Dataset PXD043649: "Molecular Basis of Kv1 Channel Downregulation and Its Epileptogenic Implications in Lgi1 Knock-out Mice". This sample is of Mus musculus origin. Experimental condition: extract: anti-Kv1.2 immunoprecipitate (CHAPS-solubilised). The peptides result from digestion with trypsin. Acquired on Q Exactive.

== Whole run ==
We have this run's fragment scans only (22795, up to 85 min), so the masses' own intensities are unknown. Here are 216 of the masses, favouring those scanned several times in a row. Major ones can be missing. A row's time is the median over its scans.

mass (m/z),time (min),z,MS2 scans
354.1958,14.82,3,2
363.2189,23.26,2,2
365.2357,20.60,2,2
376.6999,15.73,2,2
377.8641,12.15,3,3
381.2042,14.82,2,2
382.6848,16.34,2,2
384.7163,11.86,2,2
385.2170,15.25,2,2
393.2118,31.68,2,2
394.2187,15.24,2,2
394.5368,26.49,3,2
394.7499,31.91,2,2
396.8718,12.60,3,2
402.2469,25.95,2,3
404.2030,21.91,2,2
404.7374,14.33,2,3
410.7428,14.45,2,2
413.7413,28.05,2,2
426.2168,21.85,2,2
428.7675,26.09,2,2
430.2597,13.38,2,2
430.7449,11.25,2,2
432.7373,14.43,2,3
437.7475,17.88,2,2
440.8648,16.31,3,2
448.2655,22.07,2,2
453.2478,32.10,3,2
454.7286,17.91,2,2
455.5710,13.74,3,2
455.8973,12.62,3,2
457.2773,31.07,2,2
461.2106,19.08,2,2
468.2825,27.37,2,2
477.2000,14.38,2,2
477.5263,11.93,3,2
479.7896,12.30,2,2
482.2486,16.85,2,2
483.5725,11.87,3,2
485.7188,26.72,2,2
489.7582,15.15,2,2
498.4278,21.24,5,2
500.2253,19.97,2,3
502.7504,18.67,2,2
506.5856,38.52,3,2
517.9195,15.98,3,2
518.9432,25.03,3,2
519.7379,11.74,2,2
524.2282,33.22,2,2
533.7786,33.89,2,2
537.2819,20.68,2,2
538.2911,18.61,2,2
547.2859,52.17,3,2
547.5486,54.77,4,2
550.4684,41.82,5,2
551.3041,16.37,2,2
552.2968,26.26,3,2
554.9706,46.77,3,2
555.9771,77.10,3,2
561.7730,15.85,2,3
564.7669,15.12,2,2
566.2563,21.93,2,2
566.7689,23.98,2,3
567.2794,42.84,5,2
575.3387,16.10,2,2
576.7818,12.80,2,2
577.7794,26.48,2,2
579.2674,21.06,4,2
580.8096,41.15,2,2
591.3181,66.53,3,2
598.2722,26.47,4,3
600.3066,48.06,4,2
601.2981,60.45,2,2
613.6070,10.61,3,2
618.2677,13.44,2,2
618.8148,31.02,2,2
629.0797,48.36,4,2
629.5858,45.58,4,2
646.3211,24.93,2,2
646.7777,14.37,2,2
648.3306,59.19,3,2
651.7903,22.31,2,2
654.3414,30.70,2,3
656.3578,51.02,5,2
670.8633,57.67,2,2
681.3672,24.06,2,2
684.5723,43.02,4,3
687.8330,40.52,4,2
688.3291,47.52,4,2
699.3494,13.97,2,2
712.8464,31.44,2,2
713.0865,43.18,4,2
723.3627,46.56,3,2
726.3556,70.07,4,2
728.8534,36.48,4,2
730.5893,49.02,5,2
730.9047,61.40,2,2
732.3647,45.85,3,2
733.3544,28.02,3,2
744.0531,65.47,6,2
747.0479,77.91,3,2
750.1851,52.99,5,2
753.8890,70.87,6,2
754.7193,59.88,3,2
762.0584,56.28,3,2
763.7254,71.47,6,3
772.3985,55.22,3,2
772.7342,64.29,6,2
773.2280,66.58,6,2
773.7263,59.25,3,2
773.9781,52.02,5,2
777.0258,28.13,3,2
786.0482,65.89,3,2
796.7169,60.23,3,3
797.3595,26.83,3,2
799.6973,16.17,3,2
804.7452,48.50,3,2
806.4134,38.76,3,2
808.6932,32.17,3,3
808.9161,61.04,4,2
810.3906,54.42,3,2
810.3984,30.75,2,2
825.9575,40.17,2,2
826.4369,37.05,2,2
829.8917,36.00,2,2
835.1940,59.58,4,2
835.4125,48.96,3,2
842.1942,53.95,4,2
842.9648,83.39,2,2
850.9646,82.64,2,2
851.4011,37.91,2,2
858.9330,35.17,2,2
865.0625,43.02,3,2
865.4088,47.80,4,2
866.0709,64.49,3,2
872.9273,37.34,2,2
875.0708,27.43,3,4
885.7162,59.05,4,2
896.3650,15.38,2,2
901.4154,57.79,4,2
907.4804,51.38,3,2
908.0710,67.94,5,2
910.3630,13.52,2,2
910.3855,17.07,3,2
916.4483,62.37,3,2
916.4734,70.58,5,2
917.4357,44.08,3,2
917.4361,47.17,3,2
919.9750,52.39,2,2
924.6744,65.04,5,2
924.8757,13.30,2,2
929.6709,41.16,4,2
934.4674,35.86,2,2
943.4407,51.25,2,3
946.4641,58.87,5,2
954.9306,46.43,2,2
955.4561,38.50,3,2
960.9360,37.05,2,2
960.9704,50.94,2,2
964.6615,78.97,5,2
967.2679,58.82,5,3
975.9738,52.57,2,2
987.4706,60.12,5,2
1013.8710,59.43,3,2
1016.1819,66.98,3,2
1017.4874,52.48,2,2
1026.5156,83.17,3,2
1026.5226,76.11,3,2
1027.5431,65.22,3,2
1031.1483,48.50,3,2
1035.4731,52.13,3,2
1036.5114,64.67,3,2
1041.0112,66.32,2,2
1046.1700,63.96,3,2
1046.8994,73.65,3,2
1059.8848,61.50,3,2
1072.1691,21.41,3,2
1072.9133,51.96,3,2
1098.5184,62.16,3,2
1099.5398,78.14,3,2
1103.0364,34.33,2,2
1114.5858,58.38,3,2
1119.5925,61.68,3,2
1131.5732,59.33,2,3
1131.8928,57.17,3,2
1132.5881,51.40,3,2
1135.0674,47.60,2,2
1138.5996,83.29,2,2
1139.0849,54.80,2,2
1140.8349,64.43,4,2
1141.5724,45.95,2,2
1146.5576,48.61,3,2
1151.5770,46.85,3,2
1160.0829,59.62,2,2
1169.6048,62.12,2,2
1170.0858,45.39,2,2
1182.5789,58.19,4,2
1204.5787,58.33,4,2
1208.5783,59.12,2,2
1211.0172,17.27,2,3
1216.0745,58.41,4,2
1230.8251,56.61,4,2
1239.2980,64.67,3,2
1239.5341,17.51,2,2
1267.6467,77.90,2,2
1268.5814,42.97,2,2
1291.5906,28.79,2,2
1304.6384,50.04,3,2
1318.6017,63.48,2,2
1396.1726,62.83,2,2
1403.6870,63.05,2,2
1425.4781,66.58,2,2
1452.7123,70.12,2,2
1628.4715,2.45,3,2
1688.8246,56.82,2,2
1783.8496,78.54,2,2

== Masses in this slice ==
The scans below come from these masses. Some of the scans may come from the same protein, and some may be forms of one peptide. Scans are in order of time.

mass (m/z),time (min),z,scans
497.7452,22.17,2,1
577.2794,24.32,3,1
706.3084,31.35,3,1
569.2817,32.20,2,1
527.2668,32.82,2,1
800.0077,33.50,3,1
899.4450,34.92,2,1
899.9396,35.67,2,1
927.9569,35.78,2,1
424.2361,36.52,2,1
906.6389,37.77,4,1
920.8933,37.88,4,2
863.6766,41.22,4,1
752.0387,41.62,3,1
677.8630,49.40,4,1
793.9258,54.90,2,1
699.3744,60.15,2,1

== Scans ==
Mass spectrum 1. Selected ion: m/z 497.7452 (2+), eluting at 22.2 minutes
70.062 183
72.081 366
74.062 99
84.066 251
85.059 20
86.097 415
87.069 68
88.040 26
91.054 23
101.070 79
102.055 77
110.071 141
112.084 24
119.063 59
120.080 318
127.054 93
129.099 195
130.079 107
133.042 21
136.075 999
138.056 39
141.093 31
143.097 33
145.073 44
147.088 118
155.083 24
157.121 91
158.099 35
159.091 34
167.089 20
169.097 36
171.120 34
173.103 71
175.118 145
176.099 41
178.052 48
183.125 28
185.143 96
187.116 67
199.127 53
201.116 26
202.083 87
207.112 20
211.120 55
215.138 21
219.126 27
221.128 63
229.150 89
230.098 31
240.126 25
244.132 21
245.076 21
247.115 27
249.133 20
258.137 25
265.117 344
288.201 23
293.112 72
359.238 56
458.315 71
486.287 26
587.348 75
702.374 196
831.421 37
Matches:
  YEHNYLR 40%
From: Centrosomal protein of 126 kDa (Cep126, Q0VBV7), if the peptide is right
Ions assigned:
m/z 175.118: y1
m/z 288.201: y2
m/z 293.112: b2
m/z 265.117: a2
m/z 86.097: immonium L/I
m/z 102.055: immonium E
m/z 110.071: immonium H
m/z 136.075: immonium Y

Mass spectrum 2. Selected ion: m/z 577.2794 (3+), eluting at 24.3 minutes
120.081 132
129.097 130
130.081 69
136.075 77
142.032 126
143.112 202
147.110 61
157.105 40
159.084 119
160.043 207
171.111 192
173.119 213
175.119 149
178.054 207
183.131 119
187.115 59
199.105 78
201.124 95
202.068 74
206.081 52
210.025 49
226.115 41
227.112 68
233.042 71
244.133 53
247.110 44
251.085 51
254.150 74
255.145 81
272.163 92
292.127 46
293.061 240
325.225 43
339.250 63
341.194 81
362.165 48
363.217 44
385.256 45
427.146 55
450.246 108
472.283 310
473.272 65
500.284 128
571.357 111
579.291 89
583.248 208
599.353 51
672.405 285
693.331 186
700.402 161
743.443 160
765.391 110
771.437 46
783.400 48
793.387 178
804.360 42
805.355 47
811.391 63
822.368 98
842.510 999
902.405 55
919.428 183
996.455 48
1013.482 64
Matches:
  EE(+57.02)ERPLPENEFQR 25%
  EEE(+57.02)RPLPENEFQR 20%
  E(+57.02)EERPLPENEFQR 15%
  (+57.02)-EEERPLPENEFQR 15%
From: Potassium voltage-gated channel subfamily A member 2 (Kcna2, P63141), if the peptide is right
Ions assigned, assuming the first:
m/z 175.119: y1
m/z 450.246: y3
m/z 579.291: y4
m/z 693.331: y5
m/z 822.368: y6
m/z 919.428: y7
m/z 811.391: b6
m/z 804.360: y6-H2O
m/z 805.355: y6-NH3
m/z 902.405: y7-NH3
m/z 427.146: b3-H2O
m/z 583.248: b4-H2O
m/z 292.127: b4-H2O 2+
m/z 793.387: b6-H2O
m/z 783.400: a6
m/z 120.081: immonium F

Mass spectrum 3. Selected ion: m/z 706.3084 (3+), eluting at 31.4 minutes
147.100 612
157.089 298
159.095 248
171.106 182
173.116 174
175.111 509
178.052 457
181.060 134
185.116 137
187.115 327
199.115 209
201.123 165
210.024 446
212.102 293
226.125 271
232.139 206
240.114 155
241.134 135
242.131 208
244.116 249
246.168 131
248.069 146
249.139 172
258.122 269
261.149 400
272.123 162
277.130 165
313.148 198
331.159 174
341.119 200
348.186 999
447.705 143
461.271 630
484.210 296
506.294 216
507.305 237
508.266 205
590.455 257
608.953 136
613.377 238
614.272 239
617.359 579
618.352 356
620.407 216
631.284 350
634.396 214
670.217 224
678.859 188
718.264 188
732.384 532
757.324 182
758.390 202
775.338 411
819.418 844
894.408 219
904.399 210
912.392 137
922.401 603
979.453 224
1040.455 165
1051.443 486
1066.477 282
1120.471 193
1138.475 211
Matches:
  SSTAHFSGFESC(+57.02)SN(+0.98)GVISNK 98%
From: Ran-binding protein 9 (Ranbp9, P69566)
Ions assigned:
m/z 348.186: y3
m/z 461.271: y4
m/z 617.359: y6
m/z 732.384: y7
m/z 819.418: y8
m/z 979.453: y9
m/z 1066.477: y10
m/z 484.210: b5
m/z 631.284: b6
m/z 775.338: b8
m/z 922.401: b9
m/z 1051.443: b10
m/z 1138.475: b11
m/z 331.159: y3-NH3
m/z 912.392: y17-H2O 2+
m/z 757.324: b8-H2O
m/z 904.399: b9-H2O
m/z 1120.471: b11-H2O
m/z 894.408: a9
m/z 201.123: internal IS
m/z 248.069: internal SC(+57.02)
m/z 272.123: internal N(+0.98)GV

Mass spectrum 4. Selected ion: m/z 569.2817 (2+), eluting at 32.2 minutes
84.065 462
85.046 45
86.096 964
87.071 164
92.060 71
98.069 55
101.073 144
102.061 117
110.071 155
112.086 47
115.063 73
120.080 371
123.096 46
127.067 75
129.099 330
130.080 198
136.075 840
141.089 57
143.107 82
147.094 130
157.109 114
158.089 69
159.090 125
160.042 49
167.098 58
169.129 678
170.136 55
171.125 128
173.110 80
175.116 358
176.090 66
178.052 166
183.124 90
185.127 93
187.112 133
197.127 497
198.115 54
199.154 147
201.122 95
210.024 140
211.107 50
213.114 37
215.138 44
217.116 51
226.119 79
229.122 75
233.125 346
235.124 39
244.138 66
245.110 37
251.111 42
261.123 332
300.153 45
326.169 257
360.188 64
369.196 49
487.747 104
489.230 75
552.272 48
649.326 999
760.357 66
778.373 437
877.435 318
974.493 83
Matches:
  LM(+15.99)VT(+27.99)MLTER 90%
From: Liprin-alpha-3 (Ppfia3, P60469)
Ions assigned:
m/z 175.116: y1
m/z 649.326: y5
m/z 778.373: y6
m/z 877.435: y7
m/z 261.123: b2
m/z 360.188: b3
m/z 489.230: b4
m/z 158.089: y1-NH3
m/z 760.357: y6-H2O
m/z 197.127: b2-CH4SO
m/z 233.125: a2
m/z 86.096: immonium L/I
m/z 112.086: immonium R-NH3

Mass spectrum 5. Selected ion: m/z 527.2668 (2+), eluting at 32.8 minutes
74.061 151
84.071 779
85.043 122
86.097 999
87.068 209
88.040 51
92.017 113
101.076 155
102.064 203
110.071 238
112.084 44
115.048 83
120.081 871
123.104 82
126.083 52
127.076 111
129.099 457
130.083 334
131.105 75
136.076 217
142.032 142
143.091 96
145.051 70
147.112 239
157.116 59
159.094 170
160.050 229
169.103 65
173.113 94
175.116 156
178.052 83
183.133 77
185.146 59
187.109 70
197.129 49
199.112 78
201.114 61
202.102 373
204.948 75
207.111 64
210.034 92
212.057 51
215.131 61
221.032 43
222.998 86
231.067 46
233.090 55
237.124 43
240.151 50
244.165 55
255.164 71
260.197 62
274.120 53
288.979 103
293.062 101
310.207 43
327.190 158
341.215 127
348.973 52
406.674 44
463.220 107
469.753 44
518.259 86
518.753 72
Matches: no peptide assigned

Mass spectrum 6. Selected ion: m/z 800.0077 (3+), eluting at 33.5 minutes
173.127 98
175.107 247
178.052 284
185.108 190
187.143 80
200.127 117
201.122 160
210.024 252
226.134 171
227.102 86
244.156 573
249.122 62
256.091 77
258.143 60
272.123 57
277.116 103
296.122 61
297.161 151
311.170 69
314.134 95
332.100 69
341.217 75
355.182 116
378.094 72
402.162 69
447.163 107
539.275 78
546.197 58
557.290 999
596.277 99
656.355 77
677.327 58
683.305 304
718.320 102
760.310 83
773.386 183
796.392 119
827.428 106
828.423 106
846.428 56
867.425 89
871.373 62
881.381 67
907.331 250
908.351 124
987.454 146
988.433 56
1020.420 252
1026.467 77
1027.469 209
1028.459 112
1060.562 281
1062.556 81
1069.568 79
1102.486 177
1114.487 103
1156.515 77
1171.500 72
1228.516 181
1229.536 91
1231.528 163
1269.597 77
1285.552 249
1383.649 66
Matches:
  DSAQKDDM(+15.99)IFEDC(+57.02)GNVPSEPK 99%
From: Sodium/potassium-transporting ATPase subunit beta-1 (Atp1b1, P14094)
Ions assigned:
m/z 557.290: y5
m/z 656.355: y6
m/z 827.428: y8
m/z 987.454: y9
m/z 1102.486: y10
m/z 1231.528: y11
m/z 402.162: b4
m/z 760.310: b7
m/z 907.331: b8
m/z 1020.420: b9
m/z 539.275: y5-H2O
m/z 256.091: b3-H2O
m/z 296.122: internal PSE-H2O
m/z 311.170: internal NVP
m/z 314.134: internal PSE
m/z 332.100: internal C(+57.02)GN
m/z 378.094: internal DDM(+15.99)
Probable second peptide in the scan: ISIGGGSC(+57.02)AISGGYGSR (2+, m/z 799.88): b2 201.122, y6 596.277, y7 683.305, y8 796.392, y9 867.425, y11 1114.487, y14 1285.552

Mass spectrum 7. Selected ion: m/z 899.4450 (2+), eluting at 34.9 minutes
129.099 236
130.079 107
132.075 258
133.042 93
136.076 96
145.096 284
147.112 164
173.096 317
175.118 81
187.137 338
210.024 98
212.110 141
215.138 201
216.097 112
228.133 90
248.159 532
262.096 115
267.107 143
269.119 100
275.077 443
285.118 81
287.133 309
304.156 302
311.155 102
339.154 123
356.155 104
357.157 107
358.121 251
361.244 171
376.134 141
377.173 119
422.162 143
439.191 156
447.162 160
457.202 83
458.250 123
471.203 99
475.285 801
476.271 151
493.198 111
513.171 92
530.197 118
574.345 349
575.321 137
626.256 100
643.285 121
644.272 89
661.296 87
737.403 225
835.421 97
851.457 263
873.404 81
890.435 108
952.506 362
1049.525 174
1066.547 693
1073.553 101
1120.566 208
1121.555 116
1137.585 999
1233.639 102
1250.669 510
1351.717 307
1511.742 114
Matches:
  TANC(+57.02)TLANTNYVNITK 99%
From: Potassium voltage-gated channel subfamily A member 2 (Kcna2, P63141)
Ions assigned:
m/z 147.112: y1
m/z 248.159: y2
m/z 361.244: y3
m/z 475.285: y4
m/z 851.457: y7
m/z 952.506: y8
m/z 1066.547: y9
m/z 1137.585: y10
m/z 1250.669: y11
m/z 1351.717: y12
m/z 1511.742: y13
m/z 287.133: b3
m/z 447.162: b4
m/z 661.296: b6
m/z 1049.525: y9-NH3
m/z 1120.566: y10-NH3
m/z 1233.639: y11-NH3
m/z 269.119: b3-H2O
m/z 530.197: b5-H2O
m/z 643.285: b6-H2O
m/z 644.272: b6-NH3
m/z 145.096: a2
m/z 890.435: prec-H2O 2+
m/z 215.138: internal TL
m/z 216.097: internal NT
m/z 228.133: internal NI
m/z 275.077: internal NC(+57.02)
m/z 493.198: internal NTNY
m/z 133.042: immonium C(cam)
m/z 136.076: immonium Y

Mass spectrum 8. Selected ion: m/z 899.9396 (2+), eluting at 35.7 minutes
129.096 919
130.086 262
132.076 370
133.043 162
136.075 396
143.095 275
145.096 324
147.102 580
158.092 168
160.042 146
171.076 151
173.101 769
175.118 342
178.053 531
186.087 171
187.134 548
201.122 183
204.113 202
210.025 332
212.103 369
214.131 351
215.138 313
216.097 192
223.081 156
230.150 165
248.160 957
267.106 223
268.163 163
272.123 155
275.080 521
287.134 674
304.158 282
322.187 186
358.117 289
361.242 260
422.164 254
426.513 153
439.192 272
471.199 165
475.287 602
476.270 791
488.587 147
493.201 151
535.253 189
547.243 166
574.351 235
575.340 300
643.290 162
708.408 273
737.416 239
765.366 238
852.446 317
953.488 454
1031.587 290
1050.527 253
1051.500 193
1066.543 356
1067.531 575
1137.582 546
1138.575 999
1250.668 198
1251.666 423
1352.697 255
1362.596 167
Against scan 7, the neutral mass is about 0.99 Da heavier. The peaks in common include scan 7's b3, y2, y3 and y4. Moved by the same mass: scan 7's y7 to 852.446, y8 to 953.488, y9 to 1067.531, y10 to 1138.575, y11 to 1251.666.
Matches:
  TANC(+57.02)TLANTN(+0.98)YVNITK 95%
From: Potassium voltage-gated channel subfamily A member 2 (Kcna2, P63141)
Ions assigned:
m/z 248.160: y2
m/z 361.242: y3
m/z 475.287: y4
m/z 574.351: y5
m/z 737.416: y6
m/z 852.446: y7
m/z 953.488: y8
m/z 1067.531: y9
m/z 1138.575: y10
m/z 1251.666: y11
m/z 1352.697: y12
m/z 287.134: b3
m/z 130.086: y1-NH3
m/z 230.150: y2-H2O
m/z 643.290: b6-H2O
m/z 145.096: a2
m/z 133.043: immonium C(cam)
m/z 136.075: immonium Y

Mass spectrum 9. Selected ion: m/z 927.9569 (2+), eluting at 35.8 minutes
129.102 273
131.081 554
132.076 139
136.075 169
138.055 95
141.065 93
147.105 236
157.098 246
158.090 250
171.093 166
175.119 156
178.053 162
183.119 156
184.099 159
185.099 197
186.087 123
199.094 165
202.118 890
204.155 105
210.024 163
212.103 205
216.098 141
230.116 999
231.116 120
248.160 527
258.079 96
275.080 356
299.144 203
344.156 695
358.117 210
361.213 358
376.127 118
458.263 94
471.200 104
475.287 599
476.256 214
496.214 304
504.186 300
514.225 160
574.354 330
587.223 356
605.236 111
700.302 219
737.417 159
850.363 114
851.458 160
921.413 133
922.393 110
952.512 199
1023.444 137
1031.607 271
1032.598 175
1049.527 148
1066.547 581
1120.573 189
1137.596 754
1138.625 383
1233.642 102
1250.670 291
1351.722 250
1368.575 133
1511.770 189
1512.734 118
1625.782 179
Relative to scan 7, this peptide measures about 57.02 Da heavier. The peaks in common include that scan's y4, y7, y8, y9, y10, y11, y12 and y13. Moved by the same mass: that scan's b3 to 344.156, b4 to 504.186.
Matches:
  (+57.02)-TANC(+57.02)TLANTNYVNITK 70%
From: Potassium voltage-gated channel subfamily A member 2 (Kcna2, P63141), if the peptide is right
Ions assigned:
m/z 248.160: y2
m/z 475.287: y4
m/z 574.354: y5
m/z 737.417: y6
m/z 851.458: y7
m/z 952.512: y8
m/z 1066.547: y9
m/z 1137.596: y10
m/z 1250.670: y11
m/z 1351.722: y12
m/z 1511.770: y13
m/z 1625.782: y14
m/z 230.116: b2
m/z 344.156: b3
m/z 504.186: b4
m/z 605.236: b5
m/z 129.102: y1-H2O
m/z 458.263: y4-NH3
m/z 1049.527: y9-NH3
m/z 1120.573: y10-NH3
m/z 1233.642: y11-NH3
m/z 212.103: b2-H2O
m/z 587.223: b5-H2O
m/z 700.302: b6-H2O
m/z 131.081: a1
m/z 202.118: a2
m/z 158.090: internal AN-CO
m/z 186.087: internal AN
m/z 216.098: internal NT
m/z 275.080: internal NC(+57.02)
m/z 358.117: internal NC(+57.02)T-H2O
m/z 376.127: internal NC(+57.02)T
m/z 136.075: immonium Y

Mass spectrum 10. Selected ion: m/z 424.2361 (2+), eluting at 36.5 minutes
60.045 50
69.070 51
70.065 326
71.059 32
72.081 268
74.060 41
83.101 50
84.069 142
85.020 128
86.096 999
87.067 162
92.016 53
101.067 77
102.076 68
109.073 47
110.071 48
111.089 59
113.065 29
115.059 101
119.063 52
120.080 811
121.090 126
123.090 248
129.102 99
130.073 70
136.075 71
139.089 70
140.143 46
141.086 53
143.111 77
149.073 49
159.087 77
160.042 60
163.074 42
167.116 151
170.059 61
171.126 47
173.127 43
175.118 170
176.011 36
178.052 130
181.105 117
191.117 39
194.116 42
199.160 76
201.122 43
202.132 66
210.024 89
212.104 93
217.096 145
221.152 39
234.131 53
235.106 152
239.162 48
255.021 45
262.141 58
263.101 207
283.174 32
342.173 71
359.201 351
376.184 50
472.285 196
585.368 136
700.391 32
Matches: not identified

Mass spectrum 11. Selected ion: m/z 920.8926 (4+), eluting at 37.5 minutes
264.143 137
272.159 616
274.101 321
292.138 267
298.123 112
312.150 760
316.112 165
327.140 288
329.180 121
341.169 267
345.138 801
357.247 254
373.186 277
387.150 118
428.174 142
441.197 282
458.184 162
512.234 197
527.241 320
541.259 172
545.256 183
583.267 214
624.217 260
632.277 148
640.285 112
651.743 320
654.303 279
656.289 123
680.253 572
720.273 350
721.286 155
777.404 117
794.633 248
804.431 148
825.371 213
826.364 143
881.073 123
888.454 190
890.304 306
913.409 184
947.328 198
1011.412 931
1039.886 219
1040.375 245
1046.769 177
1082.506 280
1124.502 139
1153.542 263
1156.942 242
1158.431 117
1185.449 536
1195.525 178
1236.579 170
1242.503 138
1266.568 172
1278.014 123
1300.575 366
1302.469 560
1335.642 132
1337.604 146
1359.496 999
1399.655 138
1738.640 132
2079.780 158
Matches:
  TVATGDPVDEAAALPGHPQDTYDPEADH(+57.02)EC(+57.02)C(+57.02)ER 10%
  TVATGDPVDEAAALPGHPQDTYDPEADHE(+57.02)C(+57.02)C(+57.02)ER 10%
  TVATGDPVDEAAALPGHPQDTYDPEAD(+57.02)HEC(+57.02)C(+57.02)ER 10%
  TVATGDPVDEAAALPGHPQDTYDPE(+57.02)ADHEC(+57.02)C(+57.02)ER 5%
From: Potassium voltage-gated channel subfamily A member 2 (Kcna2, P63141), if the peptide is right
Ions assigned, assuming the first:
m/z 624.217: y4
m/z 947.328: y6
m/z 1359.496: y10
m/z 680.253: y10 2+
m/z 1738.640: y13
m/z 1039.886: y16 2+
m/z 1185.449: y19 2+
m/z 272.159: b3
m/z 545.256: b6
m/z 527.241: b6-H2O
m/z 274.101: internal TGD
m/z 292.138: internal PGH
m/z 316.112: internal DEA
m/z 329.180: internal VATG
m/z 345.138: internal QDT
m/z 387.150: internal DEAA
m/z 441.197: internal PVDE
m/z 512.234: internal PVDEA
m/z 583.267: internal PVDEAA
m/z 632.277: internal PGHPQD

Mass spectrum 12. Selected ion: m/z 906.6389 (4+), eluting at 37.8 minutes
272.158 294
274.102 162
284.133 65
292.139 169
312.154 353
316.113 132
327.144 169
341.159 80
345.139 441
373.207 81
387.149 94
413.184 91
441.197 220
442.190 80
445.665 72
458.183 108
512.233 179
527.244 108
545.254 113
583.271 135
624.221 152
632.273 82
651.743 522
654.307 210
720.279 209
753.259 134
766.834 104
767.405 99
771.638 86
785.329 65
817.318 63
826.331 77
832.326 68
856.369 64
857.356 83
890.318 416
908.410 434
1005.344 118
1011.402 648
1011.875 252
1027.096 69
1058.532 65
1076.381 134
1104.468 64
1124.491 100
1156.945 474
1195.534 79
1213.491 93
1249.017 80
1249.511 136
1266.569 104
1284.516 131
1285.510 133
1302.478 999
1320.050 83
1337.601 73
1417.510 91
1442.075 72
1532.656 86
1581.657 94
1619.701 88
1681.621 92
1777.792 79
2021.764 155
Matches:
  TVATGDPVDEAAALPGHPQDTYDPEADHEC(+57.02)C(+57.02)ER 99%
From: Potassium voltage-gated channel subfamily A member 2 (Kcna2, P63141)
Ions assigned:
m/z 624.221: y4
m/z 753.259: y5
m/z 890.318: y6
m/z 445.665: y6 2+
m/z 1005.344: y7
m/z 1076.381: y8
m/z 1302.478: y10
m/z 651.743: y10 2+
m/z 1417.510: y11
m/z 1681.621: y13
m/z 2021.764: y16
m/z 720.279: y17 3+
m/z 1156.945: y19 2+
m/z 771.638: y19 3+
m/z 1213.491: y20 2+
m/z 1249.017: y21 2+
m/z 1284.516: y22 2+
m/z 1320.050: y23 2+
m/z 1442.075: y25 2+
m/z 1027.096: y27 3+
m/z 272.158: b3
m/z 373.207: b4
m/z 545.254: b6
m/z 527.244: b6-H2O
m/z 274.102: internal TGD
m/z 292.139: internal PGH
m/z 312.154: internal DPV
m/z 316.113: internal DEA
m/z 345.139: internal QDT
m/z 387.149: internal DEAA
m/z 441.197: internal PVDE
m/z 442.190: internal PQDT
m/z 512.233: internal PVDEA
m/z 583.271: internal PVDEAA
m/z 632.273: internal PGHPQD
m/z 1249.511: y21 2+ isotope

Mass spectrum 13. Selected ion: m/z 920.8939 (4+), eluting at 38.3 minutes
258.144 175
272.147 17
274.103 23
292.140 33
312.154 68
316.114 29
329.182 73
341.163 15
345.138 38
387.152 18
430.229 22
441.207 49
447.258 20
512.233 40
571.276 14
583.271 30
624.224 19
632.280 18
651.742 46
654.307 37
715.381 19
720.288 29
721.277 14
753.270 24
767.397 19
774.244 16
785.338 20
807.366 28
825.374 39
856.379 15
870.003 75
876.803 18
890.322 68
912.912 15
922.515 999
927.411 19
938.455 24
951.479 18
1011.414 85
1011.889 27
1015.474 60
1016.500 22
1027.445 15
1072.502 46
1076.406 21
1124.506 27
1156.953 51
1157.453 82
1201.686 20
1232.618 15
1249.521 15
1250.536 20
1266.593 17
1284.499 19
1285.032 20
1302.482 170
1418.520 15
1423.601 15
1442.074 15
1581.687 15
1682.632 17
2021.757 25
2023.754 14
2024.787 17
Matches:
  (+57.02)-TVATGDPVDEAAALPGHPQDTYDPEADHEC(+57.02)C(+57.02)ER 35%
From: Potassium voltage-gated channel subfamily A member 2 (Kcna2, P63141), if the peptide is right
Ions assigned:
m/z 624.224: y4
m/z 753.270: y5
m/z 890.322: y6
m/z 1302.482: y10
m/z 651.742: y10 2+
m/z 2021.757: y16
m/z 1156.953: y19 2+
m/z 1442.074: y25 2+
m/z 258.144: b2
m/z 329.182: b3
m/z 430.229: b4
m/z 274.103: internal TGD
m/z 292.140: internal PGH
m/z 312.154: internal DPV
m/z 316.114: internal DEA
m/z 345.138: internal QDT
m/z 387.152: internal DEAA
m/z 512.233: internal PVDEA
m/z 583.271: internal PVDEAA
m/z 632.280: internal PGHPQD
m/z 720.288: internal PQDTYD
m/z 1157.453: y19 2+ isotope

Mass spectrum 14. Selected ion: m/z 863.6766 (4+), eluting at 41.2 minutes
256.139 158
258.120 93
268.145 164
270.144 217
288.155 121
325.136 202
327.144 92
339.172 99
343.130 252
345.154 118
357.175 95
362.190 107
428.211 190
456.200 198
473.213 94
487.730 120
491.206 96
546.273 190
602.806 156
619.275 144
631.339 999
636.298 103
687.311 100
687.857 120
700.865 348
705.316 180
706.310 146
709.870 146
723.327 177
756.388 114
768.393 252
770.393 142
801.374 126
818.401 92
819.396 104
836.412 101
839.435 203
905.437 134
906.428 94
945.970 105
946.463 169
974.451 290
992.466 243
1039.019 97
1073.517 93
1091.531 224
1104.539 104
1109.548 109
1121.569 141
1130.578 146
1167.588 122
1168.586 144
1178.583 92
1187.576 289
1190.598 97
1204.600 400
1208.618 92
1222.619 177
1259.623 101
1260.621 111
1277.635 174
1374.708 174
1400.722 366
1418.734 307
Matches:
  LPESENLQEFWANLIGGVDM(+15.99)VTDDDRRWK selected as M+2 55%
From: Fatty acid synthase (Fasn, P19096), if the peptide is right
Ions assigned:
m/z 1091.531: y8
m/z 546.273: y8 2+
m/z 1190.598: y9
m/z 946.463: y16 2+
m/z 1039.019: y18 2+
m/z 1187.576: b10
m/z 1073.517: y8-H2O

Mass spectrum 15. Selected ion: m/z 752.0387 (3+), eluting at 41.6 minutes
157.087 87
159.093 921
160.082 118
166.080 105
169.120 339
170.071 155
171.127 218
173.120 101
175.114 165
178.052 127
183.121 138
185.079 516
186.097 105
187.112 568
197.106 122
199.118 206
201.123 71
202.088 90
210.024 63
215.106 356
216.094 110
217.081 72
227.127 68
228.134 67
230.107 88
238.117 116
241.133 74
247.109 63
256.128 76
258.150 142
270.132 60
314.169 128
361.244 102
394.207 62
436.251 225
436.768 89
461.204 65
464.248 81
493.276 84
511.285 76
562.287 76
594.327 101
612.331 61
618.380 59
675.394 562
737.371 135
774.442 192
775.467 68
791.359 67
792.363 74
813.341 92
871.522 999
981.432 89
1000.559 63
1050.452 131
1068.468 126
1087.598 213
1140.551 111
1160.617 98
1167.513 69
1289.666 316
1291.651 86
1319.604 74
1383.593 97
Matches: no confident match

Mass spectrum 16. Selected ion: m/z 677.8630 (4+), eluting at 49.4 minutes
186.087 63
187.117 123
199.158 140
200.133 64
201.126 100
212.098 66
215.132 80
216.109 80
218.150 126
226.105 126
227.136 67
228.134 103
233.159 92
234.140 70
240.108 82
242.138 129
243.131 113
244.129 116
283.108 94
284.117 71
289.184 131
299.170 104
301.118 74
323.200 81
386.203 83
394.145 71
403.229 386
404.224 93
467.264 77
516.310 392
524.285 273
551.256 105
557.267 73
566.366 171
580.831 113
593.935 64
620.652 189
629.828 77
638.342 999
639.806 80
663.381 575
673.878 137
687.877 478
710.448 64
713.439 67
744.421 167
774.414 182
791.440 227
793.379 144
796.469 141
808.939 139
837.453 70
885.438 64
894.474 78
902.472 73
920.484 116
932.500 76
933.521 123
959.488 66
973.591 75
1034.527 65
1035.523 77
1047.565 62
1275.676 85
Matches: unidentified

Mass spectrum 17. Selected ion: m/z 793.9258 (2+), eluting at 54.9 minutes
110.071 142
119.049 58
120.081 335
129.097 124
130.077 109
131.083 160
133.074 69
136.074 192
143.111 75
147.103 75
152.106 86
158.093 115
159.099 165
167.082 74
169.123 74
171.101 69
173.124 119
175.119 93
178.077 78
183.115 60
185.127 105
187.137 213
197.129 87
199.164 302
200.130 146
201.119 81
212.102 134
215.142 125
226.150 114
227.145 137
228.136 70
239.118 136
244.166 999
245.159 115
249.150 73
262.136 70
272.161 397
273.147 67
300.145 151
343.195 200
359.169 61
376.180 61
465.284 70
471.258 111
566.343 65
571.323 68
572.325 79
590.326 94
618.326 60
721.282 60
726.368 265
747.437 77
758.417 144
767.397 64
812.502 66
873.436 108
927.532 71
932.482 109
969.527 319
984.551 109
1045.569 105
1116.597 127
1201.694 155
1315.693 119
Matches:
  (+57.02)-TLAQFPETLLGDPK 35%
From: Potassium voltage-gated channel subfamily A member 2 (Kcna2, P63141), if the peptide is right
Ions assigned:
m/z 244.166: y2
m/z 969.527: y9
m/z 1116.597: y10
m/z 1315.693: y12
m/z 272.161: b2
m/z 343.195: b3
m/z 471.258: b4
m/z 618.326: b5
m/z 131.083: a1
m/z 120.081: immonium F

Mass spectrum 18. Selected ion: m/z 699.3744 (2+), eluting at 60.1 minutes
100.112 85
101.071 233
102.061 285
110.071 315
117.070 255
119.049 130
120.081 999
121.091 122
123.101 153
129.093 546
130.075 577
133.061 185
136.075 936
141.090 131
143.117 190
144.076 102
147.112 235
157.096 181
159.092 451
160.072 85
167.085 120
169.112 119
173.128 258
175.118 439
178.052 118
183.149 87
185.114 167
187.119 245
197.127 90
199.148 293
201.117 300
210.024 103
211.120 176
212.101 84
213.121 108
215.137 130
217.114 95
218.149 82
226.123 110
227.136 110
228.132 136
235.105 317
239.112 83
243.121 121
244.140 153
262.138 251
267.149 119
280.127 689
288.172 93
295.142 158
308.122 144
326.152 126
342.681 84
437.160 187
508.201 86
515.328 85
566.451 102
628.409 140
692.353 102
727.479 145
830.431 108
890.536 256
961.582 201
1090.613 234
Matches:
  (+57.02)-SYEAYVLNIIR 60%
From: Sodium/potassium-transporting ATPase subunit beta-1 (Atp1b1, P14094), if the peptide is right
Ions assigned:
m/z 175.118: y1
m/z 515.328: y4
m/z 628.409: y5
m/z 727.479: y6
m/z 890.536: y7
m/z 961.582: y8
m/z 1090.613: y9
m/z 308.122: b2
m/z 437.160: b3
m/z 508.201: b4
m/z 280.127: a2
m/z 136.075: immonium Y

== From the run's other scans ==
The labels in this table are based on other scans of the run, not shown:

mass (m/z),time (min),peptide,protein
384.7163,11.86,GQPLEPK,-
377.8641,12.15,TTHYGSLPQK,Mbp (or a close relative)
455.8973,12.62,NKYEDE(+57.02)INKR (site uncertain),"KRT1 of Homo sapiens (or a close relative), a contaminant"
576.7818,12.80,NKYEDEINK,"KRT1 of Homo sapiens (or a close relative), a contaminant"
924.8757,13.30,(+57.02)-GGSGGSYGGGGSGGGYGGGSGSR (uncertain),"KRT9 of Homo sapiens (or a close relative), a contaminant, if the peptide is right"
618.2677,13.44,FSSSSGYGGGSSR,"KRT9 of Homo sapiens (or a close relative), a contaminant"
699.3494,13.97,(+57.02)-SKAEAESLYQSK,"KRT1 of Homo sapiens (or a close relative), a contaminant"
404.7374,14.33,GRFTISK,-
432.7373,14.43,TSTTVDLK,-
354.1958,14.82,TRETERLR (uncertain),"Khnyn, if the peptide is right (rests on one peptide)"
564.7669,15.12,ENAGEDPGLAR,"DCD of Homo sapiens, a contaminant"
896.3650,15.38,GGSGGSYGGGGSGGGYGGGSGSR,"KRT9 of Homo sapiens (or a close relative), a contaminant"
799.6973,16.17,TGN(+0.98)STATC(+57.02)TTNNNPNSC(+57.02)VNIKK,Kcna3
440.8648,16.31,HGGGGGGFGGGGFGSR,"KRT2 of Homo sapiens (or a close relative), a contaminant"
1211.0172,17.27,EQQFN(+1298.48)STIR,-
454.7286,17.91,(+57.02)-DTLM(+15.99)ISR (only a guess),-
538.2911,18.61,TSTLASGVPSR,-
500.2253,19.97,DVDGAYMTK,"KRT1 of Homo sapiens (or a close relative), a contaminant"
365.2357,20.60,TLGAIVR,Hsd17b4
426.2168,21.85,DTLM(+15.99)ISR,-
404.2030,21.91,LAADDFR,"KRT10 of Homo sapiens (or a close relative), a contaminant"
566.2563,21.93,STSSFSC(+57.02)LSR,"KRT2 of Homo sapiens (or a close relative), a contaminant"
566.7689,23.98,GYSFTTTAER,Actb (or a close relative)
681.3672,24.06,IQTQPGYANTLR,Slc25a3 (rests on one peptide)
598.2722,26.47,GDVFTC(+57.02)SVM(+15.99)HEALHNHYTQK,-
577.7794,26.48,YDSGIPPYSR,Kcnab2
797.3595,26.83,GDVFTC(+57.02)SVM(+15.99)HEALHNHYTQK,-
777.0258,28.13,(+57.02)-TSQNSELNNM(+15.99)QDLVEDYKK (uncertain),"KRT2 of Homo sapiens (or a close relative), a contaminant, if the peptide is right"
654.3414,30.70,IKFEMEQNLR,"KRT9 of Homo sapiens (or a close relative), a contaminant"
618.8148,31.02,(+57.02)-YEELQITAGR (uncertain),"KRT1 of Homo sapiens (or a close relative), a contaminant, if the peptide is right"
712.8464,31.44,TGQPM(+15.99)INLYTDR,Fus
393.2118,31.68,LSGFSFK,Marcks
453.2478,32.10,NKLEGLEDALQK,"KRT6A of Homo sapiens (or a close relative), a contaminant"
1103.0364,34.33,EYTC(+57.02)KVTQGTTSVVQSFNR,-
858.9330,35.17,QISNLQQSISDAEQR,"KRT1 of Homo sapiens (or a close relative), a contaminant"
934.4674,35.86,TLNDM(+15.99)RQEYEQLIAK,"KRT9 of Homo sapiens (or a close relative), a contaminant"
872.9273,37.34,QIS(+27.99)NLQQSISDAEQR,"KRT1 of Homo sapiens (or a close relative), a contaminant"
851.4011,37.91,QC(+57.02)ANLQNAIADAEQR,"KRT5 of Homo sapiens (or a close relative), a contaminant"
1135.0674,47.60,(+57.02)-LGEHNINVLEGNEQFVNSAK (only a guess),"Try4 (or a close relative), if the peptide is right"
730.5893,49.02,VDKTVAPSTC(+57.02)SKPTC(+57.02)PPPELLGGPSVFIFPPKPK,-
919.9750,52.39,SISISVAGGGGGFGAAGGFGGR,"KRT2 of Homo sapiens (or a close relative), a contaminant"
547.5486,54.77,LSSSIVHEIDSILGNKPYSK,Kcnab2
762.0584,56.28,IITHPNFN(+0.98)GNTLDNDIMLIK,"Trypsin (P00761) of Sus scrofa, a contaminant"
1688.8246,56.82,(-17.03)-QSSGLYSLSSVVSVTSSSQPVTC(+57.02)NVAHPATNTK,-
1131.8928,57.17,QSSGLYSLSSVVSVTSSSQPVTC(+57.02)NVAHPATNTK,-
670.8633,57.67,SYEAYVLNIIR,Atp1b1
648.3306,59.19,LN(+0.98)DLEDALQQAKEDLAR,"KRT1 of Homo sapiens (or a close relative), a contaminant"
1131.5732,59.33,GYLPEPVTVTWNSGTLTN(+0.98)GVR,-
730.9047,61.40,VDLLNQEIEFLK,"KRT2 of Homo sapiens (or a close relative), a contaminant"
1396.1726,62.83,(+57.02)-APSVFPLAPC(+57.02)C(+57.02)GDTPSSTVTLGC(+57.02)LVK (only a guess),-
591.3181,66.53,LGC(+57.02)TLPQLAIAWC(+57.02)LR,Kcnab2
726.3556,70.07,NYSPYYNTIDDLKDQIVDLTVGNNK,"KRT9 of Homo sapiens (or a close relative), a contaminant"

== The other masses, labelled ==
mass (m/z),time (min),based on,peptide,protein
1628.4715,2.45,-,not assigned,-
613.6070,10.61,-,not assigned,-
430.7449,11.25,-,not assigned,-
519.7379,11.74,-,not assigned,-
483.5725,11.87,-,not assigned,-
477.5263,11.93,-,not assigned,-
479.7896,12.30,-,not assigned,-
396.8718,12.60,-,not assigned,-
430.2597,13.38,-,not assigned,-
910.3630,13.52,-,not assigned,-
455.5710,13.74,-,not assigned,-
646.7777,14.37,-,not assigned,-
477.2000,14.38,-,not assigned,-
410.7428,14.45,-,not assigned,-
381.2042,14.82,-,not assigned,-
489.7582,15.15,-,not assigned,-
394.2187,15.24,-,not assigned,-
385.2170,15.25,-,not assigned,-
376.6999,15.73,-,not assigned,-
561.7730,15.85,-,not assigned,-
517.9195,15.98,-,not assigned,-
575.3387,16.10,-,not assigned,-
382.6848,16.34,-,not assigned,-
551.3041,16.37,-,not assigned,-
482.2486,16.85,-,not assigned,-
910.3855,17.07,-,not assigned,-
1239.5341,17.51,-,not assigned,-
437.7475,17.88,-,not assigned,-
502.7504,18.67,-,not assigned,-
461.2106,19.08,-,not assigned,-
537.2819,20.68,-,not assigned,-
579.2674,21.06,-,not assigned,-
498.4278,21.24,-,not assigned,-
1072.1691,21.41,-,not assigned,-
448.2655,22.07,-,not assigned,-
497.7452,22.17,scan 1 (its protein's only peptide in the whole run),YEHNYLR (only a guess),"Cep126, if the peptide is right (rests on one peptide)"
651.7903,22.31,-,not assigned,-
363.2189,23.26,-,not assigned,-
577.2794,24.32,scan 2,EE(+57.02)ERPLPENEFQR (only a guess),"Kcna2, if the peptide is right"
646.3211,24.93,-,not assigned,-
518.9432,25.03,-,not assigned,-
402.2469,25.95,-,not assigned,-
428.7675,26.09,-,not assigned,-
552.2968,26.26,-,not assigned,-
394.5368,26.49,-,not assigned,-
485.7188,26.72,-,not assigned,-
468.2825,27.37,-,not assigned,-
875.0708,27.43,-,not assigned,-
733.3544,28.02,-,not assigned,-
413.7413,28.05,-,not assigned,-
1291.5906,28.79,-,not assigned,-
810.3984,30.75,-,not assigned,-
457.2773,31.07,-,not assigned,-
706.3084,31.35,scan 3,SSTAHFSGFESC(+57.02)SN(+0.98)GVISNK,Ranbp9
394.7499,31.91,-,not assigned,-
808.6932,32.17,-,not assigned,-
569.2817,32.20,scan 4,LM(+15.99)VT(+27.99)MLTER,Ppfia3
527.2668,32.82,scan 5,not assigned,-
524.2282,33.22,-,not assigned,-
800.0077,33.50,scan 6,DSAQKDDM(+15.99)IFEDC(+57.02)GNVPSEPK,Atp1b1
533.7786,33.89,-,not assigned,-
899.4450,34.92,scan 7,TANC(+57.02)TLANTNYVNITK,Kcna2
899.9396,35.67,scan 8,TANC(+57.02)TLANTN(+0.98)YVNITK,Kcna2
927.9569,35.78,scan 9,(+57.02)-TANC(+57.02)TLANTNYVNITK (uncertain),"Kcna2, if the peptide is right"
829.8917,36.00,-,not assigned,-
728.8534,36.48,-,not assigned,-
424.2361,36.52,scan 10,not assigned,-
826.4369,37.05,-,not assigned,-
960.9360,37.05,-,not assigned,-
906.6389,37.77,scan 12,TVATGDPVDEAAALPGHPQDTYDPEADHEC(+57.02)C(+57.02)ER,Kcna2
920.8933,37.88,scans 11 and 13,(+57.02)-TVATGDPVDEAAALPGHPQDTYDPEADHEC(+57.02)C(+57.02)ER (only a guess),"Kcna2, if the peptide is right"
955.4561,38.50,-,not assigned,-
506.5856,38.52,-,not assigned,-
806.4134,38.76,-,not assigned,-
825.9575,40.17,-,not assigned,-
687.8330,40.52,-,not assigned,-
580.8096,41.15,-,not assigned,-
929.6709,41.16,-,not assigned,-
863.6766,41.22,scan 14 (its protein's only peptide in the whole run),LPESENLQEFWANLIGGVDM(+15.99)VTDDDRRWK selected as M+2 (uncertain),"Fasn, if the peptide is right (rests on one peptide)"
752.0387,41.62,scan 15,not assigned,-
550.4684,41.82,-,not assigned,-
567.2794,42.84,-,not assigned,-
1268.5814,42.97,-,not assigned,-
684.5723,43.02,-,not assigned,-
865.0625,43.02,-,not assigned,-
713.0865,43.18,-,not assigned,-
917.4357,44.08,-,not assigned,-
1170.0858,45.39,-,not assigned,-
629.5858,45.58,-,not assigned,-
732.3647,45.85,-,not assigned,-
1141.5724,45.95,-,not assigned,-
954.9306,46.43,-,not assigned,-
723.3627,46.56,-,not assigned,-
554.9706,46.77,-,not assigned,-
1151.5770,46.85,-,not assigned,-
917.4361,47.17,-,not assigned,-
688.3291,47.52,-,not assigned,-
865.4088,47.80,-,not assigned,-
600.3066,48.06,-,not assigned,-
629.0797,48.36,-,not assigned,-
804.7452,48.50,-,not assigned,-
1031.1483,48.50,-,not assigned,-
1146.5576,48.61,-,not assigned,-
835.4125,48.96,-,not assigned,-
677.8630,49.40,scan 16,not assigned,-
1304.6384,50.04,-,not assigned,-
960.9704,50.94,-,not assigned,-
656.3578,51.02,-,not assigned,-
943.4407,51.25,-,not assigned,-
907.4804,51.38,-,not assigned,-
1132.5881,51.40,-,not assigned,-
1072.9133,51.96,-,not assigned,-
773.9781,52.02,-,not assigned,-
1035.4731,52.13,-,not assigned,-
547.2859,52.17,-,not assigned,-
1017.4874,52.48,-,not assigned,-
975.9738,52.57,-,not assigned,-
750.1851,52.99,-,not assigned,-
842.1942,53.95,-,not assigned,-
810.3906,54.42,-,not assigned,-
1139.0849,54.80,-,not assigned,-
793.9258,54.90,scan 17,(+57.02)-TLAQFPETLLGDPK (only a guess),"Kcna2, if the peptide is right"
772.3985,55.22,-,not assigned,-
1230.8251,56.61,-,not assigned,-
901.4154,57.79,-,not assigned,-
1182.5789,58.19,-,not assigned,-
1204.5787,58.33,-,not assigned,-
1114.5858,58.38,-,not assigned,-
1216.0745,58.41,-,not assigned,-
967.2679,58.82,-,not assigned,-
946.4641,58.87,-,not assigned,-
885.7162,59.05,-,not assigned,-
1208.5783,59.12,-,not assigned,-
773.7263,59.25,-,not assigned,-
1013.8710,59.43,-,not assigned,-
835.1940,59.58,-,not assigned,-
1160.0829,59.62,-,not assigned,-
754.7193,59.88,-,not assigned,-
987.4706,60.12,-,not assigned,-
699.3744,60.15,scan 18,(+57.02)-SYEAYVLNIIR (uncertain),"Atp1b1, if the peptide is right"
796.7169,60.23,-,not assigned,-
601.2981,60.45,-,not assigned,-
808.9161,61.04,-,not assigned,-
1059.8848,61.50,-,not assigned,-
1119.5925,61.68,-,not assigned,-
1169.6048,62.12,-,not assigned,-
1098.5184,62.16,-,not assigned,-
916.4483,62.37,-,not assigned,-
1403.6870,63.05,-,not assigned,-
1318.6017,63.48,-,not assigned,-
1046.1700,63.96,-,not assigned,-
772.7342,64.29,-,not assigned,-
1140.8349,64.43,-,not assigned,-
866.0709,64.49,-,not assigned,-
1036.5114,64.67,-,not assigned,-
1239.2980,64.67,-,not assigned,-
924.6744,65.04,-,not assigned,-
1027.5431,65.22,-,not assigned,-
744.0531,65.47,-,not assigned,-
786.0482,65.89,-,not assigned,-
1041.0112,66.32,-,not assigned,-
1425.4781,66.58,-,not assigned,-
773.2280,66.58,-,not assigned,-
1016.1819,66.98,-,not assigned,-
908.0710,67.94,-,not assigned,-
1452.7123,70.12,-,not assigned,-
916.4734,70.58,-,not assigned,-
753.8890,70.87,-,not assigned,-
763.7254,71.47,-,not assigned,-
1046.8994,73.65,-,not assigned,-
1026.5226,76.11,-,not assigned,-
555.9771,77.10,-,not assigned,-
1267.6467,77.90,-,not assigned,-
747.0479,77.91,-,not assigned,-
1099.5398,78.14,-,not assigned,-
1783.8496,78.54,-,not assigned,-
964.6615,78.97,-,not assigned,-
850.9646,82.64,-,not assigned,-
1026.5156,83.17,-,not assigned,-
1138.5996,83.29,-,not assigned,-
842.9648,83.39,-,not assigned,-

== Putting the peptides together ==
- Scans 7, 8 and 12: 2 peptides of Potassium voltage-gated channel subfamily A member 2 (Kcna2, P63141). These scans cover residues 2-34 and 479-494 of its 499 residues. Scans 2, 9, 11, 13 and 17 may belong here too.